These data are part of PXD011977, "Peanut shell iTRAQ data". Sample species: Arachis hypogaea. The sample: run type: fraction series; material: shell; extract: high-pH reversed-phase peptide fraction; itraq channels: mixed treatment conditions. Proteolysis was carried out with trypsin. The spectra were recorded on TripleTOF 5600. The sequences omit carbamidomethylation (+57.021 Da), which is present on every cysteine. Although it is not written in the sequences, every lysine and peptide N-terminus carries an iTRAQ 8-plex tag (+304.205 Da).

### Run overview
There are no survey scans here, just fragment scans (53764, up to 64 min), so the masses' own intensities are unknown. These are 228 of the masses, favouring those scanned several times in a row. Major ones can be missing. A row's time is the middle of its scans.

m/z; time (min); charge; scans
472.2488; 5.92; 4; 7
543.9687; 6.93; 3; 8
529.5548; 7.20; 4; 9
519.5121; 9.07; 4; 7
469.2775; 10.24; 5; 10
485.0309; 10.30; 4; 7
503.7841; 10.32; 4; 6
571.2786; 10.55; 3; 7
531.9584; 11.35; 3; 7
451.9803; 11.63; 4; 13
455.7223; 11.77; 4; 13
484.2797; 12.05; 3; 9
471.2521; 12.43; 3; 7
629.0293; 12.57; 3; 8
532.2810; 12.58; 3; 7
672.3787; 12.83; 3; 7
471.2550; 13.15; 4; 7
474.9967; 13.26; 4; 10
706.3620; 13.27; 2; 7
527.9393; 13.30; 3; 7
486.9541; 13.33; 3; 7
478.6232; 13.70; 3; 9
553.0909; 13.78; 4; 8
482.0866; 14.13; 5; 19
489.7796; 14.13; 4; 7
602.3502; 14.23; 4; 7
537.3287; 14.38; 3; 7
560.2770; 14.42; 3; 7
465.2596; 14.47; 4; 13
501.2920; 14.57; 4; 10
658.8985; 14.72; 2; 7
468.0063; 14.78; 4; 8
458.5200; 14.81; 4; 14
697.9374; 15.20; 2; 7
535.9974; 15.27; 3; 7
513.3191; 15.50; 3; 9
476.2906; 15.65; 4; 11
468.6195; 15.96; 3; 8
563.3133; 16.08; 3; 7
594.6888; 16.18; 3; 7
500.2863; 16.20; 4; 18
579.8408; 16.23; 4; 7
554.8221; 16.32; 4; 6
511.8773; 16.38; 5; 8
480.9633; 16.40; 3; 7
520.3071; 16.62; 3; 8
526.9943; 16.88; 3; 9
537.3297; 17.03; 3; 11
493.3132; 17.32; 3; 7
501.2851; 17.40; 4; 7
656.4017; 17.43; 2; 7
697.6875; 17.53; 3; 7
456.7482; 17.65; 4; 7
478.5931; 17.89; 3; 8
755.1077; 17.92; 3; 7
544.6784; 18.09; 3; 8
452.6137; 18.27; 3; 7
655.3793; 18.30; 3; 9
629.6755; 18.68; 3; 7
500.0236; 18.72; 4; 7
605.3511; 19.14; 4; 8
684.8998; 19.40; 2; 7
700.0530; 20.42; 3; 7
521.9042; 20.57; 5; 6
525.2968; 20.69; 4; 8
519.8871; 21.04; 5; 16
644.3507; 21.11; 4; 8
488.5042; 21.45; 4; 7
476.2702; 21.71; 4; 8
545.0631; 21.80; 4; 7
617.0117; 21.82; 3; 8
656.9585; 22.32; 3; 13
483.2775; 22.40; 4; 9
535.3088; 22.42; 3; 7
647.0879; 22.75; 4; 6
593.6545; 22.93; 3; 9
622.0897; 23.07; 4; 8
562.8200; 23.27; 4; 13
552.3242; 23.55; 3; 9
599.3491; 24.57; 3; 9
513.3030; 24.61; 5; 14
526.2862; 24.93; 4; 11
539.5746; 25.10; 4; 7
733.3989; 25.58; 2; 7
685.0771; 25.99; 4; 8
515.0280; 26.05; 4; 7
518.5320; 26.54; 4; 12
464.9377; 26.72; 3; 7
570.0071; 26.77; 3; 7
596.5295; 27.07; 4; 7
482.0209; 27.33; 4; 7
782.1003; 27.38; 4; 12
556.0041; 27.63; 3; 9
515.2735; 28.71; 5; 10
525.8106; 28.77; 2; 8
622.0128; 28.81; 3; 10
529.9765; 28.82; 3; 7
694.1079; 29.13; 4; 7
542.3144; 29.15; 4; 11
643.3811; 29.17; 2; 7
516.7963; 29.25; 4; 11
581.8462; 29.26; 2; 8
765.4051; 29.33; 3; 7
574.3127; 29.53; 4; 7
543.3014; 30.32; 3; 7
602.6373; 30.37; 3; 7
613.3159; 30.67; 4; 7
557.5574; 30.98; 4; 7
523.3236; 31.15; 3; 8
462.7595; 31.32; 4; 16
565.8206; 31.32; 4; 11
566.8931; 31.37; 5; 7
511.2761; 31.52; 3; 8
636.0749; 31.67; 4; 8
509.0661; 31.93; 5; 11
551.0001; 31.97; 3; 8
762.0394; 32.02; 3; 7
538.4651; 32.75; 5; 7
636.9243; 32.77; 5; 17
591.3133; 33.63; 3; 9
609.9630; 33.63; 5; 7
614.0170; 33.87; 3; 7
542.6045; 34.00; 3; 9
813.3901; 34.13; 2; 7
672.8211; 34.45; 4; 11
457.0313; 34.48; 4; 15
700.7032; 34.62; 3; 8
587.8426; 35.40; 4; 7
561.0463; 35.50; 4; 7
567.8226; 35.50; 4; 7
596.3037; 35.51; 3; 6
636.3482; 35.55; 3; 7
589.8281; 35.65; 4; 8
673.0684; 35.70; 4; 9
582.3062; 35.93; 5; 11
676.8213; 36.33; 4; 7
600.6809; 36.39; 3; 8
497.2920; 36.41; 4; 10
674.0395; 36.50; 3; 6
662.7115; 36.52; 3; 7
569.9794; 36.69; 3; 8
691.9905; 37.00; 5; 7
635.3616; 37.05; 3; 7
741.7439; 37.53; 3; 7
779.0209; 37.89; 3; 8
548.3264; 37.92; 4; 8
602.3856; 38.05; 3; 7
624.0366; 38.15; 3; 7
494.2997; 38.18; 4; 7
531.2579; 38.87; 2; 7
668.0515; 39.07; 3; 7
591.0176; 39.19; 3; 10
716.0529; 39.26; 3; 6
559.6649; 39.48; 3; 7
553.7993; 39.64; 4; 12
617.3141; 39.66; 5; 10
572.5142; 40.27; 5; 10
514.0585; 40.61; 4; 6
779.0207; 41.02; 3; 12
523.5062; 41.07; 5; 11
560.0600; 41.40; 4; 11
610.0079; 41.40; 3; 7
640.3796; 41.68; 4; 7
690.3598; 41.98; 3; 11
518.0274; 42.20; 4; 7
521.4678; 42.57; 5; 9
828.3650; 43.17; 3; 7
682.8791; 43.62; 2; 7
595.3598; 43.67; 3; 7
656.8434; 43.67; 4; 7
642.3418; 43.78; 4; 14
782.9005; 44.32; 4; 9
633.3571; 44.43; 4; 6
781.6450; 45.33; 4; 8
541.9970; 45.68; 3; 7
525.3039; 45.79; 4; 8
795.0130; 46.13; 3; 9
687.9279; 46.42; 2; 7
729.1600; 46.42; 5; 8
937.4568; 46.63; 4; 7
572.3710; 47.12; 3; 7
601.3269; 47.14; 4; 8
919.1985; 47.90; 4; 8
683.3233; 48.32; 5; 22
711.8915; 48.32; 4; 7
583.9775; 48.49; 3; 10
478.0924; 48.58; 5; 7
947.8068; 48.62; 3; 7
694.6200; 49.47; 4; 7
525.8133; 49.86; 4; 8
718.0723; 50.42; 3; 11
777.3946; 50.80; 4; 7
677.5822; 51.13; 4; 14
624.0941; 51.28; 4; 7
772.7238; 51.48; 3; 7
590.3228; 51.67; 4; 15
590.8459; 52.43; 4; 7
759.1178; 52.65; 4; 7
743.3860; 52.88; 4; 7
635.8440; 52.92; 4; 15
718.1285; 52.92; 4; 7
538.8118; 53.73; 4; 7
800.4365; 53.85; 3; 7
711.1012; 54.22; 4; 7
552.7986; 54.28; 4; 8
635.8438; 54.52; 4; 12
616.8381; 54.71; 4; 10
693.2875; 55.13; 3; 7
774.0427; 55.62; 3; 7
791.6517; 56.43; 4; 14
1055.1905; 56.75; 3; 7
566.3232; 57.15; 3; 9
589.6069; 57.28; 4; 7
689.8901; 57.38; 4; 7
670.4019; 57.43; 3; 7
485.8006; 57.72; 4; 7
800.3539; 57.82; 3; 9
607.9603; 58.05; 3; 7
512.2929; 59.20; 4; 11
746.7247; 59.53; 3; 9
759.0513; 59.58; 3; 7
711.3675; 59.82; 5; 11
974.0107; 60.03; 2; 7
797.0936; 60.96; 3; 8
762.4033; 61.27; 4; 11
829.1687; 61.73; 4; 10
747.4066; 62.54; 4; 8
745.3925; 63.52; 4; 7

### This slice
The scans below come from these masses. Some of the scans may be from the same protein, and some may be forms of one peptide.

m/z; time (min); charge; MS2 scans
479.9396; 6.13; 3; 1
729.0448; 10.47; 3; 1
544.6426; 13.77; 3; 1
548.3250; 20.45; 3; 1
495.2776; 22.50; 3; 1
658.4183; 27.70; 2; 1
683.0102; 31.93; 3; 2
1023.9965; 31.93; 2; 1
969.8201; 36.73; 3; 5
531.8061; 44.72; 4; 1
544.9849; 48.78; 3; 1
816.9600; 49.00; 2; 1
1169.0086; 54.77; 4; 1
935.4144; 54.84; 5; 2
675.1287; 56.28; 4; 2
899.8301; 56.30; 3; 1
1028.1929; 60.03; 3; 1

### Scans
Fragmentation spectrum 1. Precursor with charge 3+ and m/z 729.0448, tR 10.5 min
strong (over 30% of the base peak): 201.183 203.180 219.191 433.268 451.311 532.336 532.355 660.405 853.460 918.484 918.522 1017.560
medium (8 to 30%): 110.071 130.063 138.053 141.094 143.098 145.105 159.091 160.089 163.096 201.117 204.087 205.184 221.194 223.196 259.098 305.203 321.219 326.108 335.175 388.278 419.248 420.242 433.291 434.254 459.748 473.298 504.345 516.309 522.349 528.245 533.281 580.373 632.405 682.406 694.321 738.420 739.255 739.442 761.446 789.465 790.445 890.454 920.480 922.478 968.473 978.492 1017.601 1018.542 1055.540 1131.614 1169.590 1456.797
Possible sequences:
#1 QVQEEVISDN[+0.9840]GTEK: 98%
Source protein: OTU domain-containing protein (Ahy_A06g027008, A0A445CMB4)
Fragment matches: 451.311: y1 | 738.420: y4 | 853.460: y5 | 968.473: y6 | 433.268: b1 | 532.336: b2 | 660.405: b3 | 918.484: b5 | 1017.560: b6 | 504.345: a2 | 632.405: a3

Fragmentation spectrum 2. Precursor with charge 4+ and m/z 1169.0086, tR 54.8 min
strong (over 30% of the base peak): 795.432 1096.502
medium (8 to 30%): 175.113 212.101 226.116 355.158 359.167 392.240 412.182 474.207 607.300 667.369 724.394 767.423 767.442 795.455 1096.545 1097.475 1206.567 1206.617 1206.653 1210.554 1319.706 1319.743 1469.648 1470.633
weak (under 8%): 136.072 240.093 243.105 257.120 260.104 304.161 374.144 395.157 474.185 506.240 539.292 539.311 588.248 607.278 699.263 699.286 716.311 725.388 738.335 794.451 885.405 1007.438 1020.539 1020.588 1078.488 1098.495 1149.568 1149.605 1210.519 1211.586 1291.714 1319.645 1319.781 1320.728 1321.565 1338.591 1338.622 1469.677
Possible sequences:
#1 SFQGAPQEGIPNFDNQQYYQTMQQVMQNPNFMTMAER: 99%
Source protein: Ankyrin repeat domain-containing protein 2B (Ahy_A05g021723, A0A445CY91)
Fragment matches: 304.161: y2 | 506.240: y4 | 607.278: y5 | 738.335: y6 | 885.405: y7 | 1096.502: y9 | 1210.519: y10 | 1338.591: y11 | 1469.648: y12 | 392.240: b1 | 539.311: b2 | 667.369: b3 | 724.394: b4 | 795.432: b5 | 1020.539: b7 | 1149.568: b8 | 1206.617: b9 | 1319.706: b10 | 1078.488: y9-H2O | 1321.565: y11-NH3 | 212.101: int PN | 260.104: int MQ | 412.182: int PQEG

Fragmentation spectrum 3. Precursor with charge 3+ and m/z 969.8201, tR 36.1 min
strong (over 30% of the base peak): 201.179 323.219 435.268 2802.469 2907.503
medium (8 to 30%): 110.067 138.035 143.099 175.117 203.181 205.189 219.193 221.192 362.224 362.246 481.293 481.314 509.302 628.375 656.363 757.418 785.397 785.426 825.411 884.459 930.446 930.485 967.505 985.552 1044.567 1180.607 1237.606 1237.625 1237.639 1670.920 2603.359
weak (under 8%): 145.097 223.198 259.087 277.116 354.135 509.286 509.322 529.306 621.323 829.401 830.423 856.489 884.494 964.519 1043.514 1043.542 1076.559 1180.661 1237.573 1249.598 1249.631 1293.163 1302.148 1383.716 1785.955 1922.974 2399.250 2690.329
Possible sequences: no reliable match

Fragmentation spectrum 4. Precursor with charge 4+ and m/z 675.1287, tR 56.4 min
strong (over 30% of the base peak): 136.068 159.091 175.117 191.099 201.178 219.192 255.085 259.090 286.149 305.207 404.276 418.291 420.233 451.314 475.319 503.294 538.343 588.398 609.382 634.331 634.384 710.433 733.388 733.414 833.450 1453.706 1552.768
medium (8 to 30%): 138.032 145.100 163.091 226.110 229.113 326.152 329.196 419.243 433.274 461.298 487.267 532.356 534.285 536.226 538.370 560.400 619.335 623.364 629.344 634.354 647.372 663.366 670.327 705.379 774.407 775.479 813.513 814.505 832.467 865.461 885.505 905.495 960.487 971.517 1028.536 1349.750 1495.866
Possible sequences:
#1 LGIPAGIENLFAVSDSVTASK: 90%
Source protein: Glycosyltransferase (Ahy_A03g011357, A0A445DQH5)
Fragment matches: 451.314: y1 | 538.343: y2 | 609.382: y3 | 710.433: y4 | 971.517: y16²⁺ | 418.291: b1 | 475.319: b2 | 588.398: b3 | 813.513: b6 | 560.400: a3

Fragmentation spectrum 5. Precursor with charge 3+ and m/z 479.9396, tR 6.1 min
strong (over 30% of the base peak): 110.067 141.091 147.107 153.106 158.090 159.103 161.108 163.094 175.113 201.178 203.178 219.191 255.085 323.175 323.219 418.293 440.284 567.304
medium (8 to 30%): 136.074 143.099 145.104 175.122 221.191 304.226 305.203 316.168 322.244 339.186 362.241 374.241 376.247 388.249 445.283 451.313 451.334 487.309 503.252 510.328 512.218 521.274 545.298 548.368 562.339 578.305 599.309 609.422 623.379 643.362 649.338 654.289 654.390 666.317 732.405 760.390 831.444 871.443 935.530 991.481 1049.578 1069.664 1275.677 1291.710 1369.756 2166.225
Possible sequences: unidentified

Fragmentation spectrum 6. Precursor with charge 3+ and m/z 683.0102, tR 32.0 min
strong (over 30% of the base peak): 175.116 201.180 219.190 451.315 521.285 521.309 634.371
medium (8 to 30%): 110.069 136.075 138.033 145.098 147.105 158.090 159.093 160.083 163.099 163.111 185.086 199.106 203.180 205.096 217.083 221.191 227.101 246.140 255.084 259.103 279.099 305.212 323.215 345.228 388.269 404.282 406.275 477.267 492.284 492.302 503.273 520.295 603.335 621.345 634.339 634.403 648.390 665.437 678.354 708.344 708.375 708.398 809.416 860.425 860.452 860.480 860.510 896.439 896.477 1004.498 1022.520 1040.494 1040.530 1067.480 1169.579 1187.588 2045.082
Possible sequences:
#1 TDLPEFGSSTSEFAVR: 99%
Source protein: PX domain-containing protein (Ahy_B07g088085, A0A444YDM6)
Fragment matches: 175.116: y1 | 345.228: y3 | 492.302: y4 | 621.345: y5 | 708.375: y6 | 809.416: y7 | 896.439: y8 | 1040.494: y10 | 1187.588: y11 | 521.285: b2 | 634.371: b3 | 860.480: b5 | 158.090: y1-NH3 | 603.335: y5-H2O | 1169.579: y11-H2O | 503.273: b2-H2O | 305.212: whole tag

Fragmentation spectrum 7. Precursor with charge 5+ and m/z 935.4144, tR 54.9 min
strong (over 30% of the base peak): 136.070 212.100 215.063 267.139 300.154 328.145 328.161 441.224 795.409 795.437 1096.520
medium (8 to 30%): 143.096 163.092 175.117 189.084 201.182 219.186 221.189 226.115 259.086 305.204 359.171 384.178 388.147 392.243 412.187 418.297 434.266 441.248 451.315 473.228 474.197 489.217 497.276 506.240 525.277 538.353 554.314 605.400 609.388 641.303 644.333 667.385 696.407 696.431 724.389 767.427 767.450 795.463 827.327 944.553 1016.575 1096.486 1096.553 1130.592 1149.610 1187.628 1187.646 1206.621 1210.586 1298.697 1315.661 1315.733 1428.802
Same neutral mass as scan 2, in a different charge state and at about the same time. Recurring here: scan 2's b1, b4, b5, b9, y4 and y9.
Possible sequences:
#1 SFQGAPQEGIPNFDNQQYYQTMQQVMQNPNFMTMAER: 60%
#2 something else: 40%
Source protein: Ankyrin repeat domain-containing protein 2B (Ahy_A05g021723, A0A445CY91), if the peptide is right
Fragment matches: 175.117: y1 | 506.240: y4 | 1096.486: y9 | 392.243: b1 | 724.389: b4 | 795.437: b5 | 1206.621: b9 | 489.217: y4-NH3 | 767.427: a5

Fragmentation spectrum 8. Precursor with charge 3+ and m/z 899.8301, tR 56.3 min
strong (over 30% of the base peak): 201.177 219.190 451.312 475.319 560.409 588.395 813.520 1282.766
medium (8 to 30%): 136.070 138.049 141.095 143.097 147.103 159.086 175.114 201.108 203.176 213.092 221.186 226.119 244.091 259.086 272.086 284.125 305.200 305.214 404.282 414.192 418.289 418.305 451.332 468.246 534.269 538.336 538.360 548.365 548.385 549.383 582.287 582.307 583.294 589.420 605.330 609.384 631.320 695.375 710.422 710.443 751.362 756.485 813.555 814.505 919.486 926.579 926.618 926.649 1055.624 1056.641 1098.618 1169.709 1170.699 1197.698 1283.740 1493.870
The same neutral mass as scan 4, at another charge and at about the same time. Shared peaks include that scan's b1, b2, b3, b6, y1, y3 and y4.
Possible sequences:
#1 LGIPAGIENLFAVSDSVTASK: 99%
Source protein: Glycosyltransferase (Ahy_A03g011357, A0A445DQH5)
Fragment matches: 451.312: y1 | 538.360: y2 | 609.384: y3 | 305.200: y3²⁺ | 710.443: y4 | 418.289: b1 | 475.319: b2 | 588.395: b3 | 756.485: b5 | 813.520: b6 | 1055.624: b8 | 1282.766: b10 | 560.409: a3 | 226.119: int PAG | 468.246: int PAGIE | 582.287: int PAGIEN | 305.214: whole tag

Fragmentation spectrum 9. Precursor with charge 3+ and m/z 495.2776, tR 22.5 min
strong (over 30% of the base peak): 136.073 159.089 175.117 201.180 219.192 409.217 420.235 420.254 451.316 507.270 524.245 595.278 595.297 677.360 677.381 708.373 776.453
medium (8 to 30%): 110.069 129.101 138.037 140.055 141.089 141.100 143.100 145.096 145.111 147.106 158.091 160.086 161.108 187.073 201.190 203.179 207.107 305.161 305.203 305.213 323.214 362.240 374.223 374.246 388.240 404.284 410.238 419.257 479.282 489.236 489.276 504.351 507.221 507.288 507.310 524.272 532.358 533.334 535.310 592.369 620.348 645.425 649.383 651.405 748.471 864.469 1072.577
Possible sequences:
#1 DSLGVIAN[+0.9840]SFR: 90%
Source protein: Glycosyltransferase (Ahy_A03g011357, A0A445DQH5)
Fragment matches: 175.117: y1 | 409.217: y3 | 524.245: y4 | 595.278: y5 | 708.373: y6 | 864.469: y8 | 489.276: y9²⁺ | 420.235: b1 | 507.270: b2 | 620.348: b3 | 677.381: b4 | 776.453: b5 | 158.091: y1-NH3 | 305.161: y2-NH3 | 507.221: y4-NH3 | 524.272: y10-NH3²⁺ | 479.282: a2 | 592.369: a3 | 649.383: a4 | 305.213: whole tag

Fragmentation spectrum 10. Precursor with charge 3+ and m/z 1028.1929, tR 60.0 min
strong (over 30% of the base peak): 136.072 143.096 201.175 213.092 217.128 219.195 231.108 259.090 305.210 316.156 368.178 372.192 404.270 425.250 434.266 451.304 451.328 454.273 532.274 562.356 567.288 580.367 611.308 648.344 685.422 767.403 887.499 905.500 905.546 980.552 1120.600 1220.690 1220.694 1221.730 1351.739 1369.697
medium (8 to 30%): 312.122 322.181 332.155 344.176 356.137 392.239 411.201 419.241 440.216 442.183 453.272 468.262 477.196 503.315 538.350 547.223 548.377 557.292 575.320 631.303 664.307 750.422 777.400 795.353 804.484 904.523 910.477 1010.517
Possible sequences:
#1 SLGLETPFAMIAGSELFSLEM[+15.9949]SK: 90%
Source protein: RuvB-like helicase (Ahy_B07g088865, A0A444YFM1)
Fragment matches: 451.328: y1 | 538.350: y2 | 392.239: b1 | 562.356: b3 | 804.484: b5 | 905.546: b6 | 1220.690: b9 | 1351.739: b10 | 910.477: y5-NH3 | 887.499: b6-H2O

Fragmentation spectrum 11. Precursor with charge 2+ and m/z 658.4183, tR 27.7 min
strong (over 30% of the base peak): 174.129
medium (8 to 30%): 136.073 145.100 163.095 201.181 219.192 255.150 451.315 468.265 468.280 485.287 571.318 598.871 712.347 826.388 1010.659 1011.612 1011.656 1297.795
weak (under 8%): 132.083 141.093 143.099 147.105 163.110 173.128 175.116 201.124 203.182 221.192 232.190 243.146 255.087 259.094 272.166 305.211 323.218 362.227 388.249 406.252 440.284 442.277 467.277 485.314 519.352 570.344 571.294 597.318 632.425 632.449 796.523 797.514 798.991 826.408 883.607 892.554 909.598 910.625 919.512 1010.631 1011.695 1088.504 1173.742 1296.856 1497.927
Possible sequences:
#1 TILIQGIPR via the M+1 peak: 75%
#2 something else: 25%
Source protein: Uncharacterized protein (Ahy_B10g106080, A0A444X9S3), if the peptide is right
Fragment matches: 175.116: y1 | 442.277: y4 | 570.344: y5 | 909.598: y8 | 406.252: b1 | 519.352: b2 | 632.425: b3 | 255.150: y2-NH3 | 892.554: y8-NH3 | 305.211: whole tag

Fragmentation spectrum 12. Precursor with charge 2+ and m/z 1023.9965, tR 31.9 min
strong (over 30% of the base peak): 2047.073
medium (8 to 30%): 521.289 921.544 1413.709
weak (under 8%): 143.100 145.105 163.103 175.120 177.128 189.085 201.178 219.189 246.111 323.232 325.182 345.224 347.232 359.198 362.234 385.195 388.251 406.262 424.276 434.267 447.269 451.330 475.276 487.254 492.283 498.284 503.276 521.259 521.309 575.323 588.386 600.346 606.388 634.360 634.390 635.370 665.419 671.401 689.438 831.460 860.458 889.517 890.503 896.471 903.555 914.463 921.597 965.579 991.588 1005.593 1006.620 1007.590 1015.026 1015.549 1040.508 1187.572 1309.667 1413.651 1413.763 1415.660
Same neutral mass as scan 6, in a different charge state and at about the same time. The peaks in common include that scan's b2, b3, y1, y3, y10 and y11.
Possible sequences:
#1 TDLPEFGSSTSEFAVR: 90%
Source protein: PX domain-containing protein (Ahy_B07g088085, A0A444YDM6)
Fragment matches: 175.120: y1 | 345.224: y3 | 1040.508: y10 | 1187.572: y11 | 1413.651: y13 | 406.262: b1 | 521.289: b2 | 634.360: b3 | 860.458: b5 | 503.276: b2-H2O | 606.388: a3 | 1015.026: parent-H2O²⁺

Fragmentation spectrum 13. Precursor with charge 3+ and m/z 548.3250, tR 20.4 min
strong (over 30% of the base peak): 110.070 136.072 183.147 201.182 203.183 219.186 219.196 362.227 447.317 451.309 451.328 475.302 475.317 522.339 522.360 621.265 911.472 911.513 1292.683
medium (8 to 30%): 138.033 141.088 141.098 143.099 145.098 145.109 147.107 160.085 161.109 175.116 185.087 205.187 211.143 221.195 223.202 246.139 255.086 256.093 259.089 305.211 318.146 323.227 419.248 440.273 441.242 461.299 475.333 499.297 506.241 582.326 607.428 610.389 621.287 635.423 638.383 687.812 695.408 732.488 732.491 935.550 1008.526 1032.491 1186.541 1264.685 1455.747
Possible sequences:
#1 GLYGTDPLAK: 99%
Source protein: glutathione transferase (GST, C7F8A3)
Fragment matches: 522.360: y2 | 732.491: y4 | 362.227: b1 | 475.317: b2 | 638.383: b3 | 695.408: b4 | 911.472: b6 | 1008.526: b7 | 1264.685: y9-NH3 | 447.317: a2 | 610.389: a3 | 305.211: whole tag

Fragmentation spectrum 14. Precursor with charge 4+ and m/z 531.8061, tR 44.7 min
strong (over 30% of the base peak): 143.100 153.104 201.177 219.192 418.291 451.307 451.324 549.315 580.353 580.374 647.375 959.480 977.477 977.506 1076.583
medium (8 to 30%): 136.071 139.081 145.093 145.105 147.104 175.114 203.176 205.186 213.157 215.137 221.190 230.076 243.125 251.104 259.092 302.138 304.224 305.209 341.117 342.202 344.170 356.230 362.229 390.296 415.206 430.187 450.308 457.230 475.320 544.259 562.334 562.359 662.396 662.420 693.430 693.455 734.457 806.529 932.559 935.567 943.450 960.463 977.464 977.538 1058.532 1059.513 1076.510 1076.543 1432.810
Possible sequences:
#1 LNN[+0.9840]QSDVLELLEK: 65%
#2 LN[+0.9840]NQSDVLELLEK: 35%
Positional isomers that this scan does not fully resolve.
Source protein: Ankyrin repeat domain-containing protein 2B (Ahy_A05g021723, A0A445CY91)
Fragment matches, taking the likeliest candidate: 451.324: y1 | 580.353: y2 | 693.455: y3 | 806.529: y4 | 935.567: y5 | 418.291: b1 | 647.375: b3 | 977.477: b6 | 1076.543: b7 | 562.359: y2-H2O | 959.480: b6-H2O | 960.463: b6-NH3 | 1058.532: b7-H2O | 1059.513: b7-NH3 | 390.296: a1 | 342.202: int VLE | 457.230: int DVLE | 305.209: whole tag

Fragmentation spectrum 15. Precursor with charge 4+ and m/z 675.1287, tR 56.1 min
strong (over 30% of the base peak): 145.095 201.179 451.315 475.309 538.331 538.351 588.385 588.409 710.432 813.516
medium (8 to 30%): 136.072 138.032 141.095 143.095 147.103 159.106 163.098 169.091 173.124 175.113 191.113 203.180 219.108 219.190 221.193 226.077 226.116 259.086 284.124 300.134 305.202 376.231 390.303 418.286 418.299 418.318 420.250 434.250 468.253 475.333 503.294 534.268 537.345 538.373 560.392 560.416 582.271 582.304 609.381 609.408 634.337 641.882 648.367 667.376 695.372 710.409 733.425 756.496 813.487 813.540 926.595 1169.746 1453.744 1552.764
Same precursor as scan 4 and at about the same time. Recurring here: that scan's b1, b3, b6, y1, y2, y3 and y4.
Possible sequences:
#1 LGIPAGIENLFAVSDSVTASK: 90%
Source protein: Glycosyltransferase (Ahy_A03g011357, A0A445DQH5)
Fragment matches: 451.315: y1 | 538.351: y2 | 609.381: y3 | 305.202: y3²⁺ | 710.432: y4 | 418.299: b1 | 588.409: b3 | 756.496: b5 | 813.516: b6 | 926.595: b7 | 390.303: a1 | 560.416: a3

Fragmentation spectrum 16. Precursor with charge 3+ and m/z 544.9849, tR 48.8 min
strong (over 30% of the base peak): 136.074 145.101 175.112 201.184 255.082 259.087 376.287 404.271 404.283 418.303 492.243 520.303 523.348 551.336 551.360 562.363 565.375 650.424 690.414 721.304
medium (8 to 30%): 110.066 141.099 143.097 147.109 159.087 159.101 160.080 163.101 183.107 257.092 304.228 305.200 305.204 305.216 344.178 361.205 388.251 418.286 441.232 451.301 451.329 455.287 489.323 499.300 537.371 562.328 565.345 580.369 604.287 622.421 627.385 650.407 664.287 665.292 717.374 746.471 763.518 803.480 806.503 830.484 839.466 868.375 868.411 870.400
Possible sequences:
#1 TNLGLLLNEWR: 90%
Source protein: GH18 domain-containing protein (Ahy_B01g055222, A0A445AVN1)
Fragment matches: 361.205: y2 | 604.287: y4 | 717.374: y5 | 520.303: b2 | 690.414: b4 | 803.480: b5 | 344.178: y2-NH3 | 305.216: whole tag

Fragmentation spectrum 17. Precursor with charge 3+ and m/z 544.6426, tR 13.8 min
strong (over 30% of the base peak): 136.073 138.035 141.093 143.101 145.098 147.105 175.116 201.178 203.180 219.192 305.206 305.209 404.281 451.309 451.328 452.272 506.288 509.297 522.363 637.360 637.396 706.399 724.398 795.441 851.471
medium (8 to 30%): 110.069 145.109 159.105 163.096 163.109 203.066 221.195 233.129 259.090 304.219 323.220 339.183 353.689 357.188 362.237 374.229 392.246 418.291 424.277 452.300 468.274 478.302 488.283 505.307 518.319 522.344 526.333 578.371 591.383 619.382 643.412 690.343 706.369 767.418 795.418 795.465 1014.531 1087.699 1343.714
Possible sequences:
#1 FGQSALSDAK: 98%
Source protein: Protein NLRC3 (Ahy_B05g078171, A0A444Z6G1)
Fragment matches: 451.328: y1 | 522.363: y2 | 637.396: y3 | 509.297: b2 | 637.360: b3 | 724.398: b4 | 795.441: b5 | 619.382: y3-H2O | 706.399: y4-H2O | 706.369: b4-H2O

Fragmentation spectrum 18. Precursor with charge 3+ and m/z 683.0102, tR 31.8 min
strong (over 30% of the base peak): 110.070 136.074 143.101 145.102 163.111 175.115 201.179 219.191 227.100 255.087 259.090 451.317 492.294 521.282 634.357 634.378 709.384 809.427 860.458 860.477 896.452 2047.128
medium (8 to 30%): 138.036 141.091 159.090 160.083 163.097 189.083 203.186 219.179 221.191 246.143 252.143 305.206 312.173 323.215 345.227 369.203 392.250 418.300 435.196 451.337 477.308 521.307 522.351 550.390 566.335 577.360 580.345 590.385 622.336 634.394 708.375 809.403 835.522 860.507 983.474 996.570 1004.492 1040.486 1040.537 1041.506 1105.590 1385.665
The same precursor as scan 6 and at about the same time. The peaks in common include scan 6's b2, b3, y3, y4, y6, y7, y8 and y10.
Possible sequences:
#1 TDLPEFGSSTSEFAVR: 99%
Source protein: PX domain-containing protein (Ahy_B07g088085, A0A444YDM6)
Fragment matches: 345.227: y3 | 492.294: y4 | 708.375: y6 | 809.427: y7 | 896.452: y8 | 983.474: y9 | 1040.486: y10 | 521.282: b2 | 634.378: b3 | 860.458: b5

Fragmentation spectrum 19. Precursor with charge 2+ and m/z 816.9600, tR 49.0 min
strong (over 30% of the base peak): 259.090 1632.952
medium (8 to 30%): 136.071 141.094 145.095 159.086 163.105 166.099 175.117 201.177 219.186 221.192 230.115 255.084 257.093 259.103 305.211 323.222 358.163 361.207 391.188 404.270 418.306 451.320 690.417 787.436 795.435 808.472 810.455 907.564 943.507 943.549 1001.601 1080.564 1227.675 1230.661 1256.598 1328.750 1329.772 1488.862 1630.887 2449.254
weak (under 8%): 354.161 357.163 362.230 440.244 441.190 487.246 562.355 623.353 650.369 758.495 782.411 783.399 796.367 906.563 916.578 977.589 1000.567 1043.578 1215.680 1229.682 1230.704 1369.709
Possible sequences:
#1 TNLGLLLNEWR: 90%
Source protein: GH18 domain-containing protein (Ahy_B01g055222, A0A445AVN1)
Fragment matches: 175.117: y1 | 361.207: y2 | 943.549: y7 | 1000.567: y8 | 1227.675: y10 | 690.417: b4 | 916.578: b6 | 808.472: parent-NH3²⁺ | 1632.952: parent

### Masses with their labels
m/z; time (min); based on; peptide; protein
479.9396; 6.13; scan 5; not assigned; -
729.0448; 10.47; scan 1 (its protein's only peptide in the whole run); QVQEEVISDN[+0.9840]GTEK; OTU domain-containing protein (A0A445CMB4) (rests on one peptide)
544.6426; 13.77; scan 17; FGQSALSDAK; Protein NLRC3 (A0A444Z6G1)
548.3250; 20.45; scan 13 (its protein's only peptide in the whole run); GLYGTDPLAK; GST (rests on one peptide)
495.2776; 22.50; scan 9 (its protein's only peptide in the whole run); DSLGVIAN[+0.9840]SFR; Glycosyltransferase (A0A445DQH5) (rests on one peptide)
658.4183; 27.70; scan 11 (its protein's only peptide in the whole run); TILIQGIPR via the M+1 peak (uncertain); Uncharacterized protein (A0A444X9S3), if the peptide is right (rests on one peptide)
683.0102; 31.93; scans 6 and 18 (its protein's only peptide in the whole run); TDLPEFGSSTSEFAVR; PX domain-containing protein (A0A444YDM6) (rests on one peptide)
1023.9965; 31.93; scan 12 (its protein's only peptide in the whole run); TDLPEFGSSTSEFAVR; PX domain-containing protein (A0A444YDM6) (rests on one peptide)
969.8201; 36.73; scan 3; not assigned; -
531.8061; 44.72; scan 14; LNN[+0.9840]QSDVLELLEK (site uncertain); Ankyrin repeat domain-containing protein 2B (A0A445CY91)
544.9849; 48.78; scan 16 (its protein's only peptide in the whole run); TNLGLLLNEWR; GH18 domain-containing protein (A0A445AVN1) (rests on one peptide)
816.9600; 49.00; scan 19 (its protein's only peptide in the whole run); TNLGLLLNEWR; GH18 domain-containing protein (A0A445AVN1) (rests on one peptide)
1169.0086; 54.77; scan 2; SFQGAPQEGIPNFDNQQYYQTMQQVMQNPNFMTMAER; Ankyrin repeat domain-containing protein 2B (A0A445CY91)
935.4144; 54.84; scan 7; SFQGAPQEGIPNFDNQQYYQTMQQVMQNPNFMTMAER (uncertain); Ankyrin repeat domain-containing protein 2B (A0A445CY91), if the peptide is right
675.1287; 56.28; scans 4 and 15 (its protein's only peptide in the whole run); LGIPAGIENLFAVSDSVTASK; Glycosyltransferase (A0A445DQH5) (rests on one peptide)
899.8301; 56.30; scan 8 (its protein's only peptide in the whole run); LGIPAGIENLFAVSDSVTASK; Glycosyltransferase (A0A445DQH5) (rests on one peptide)
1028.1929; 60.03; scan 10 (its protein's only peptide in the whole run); SLGLETPFAMIAGSELFSLEM[+15.9949]SK; RuvB-like helicase (A0A444YFM1) (rests on one peptide)

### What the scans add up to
- Scans 2 and 14: 2 peptides of Ankyrin repeat domain-containing protein 2B (Ahy_A05g021723, A0A445CY91). These scans cover residues 86-122 and 329-341 of its 345 residues. Scan 7 may belong here too.
- Scans 4, 8, 9 and 15: 2 peptides of Glycosyltransferase (Ahy_A03g011357, A0A445DQH5). These scans cover residues 99-119 and 226-236 of its 510 residues.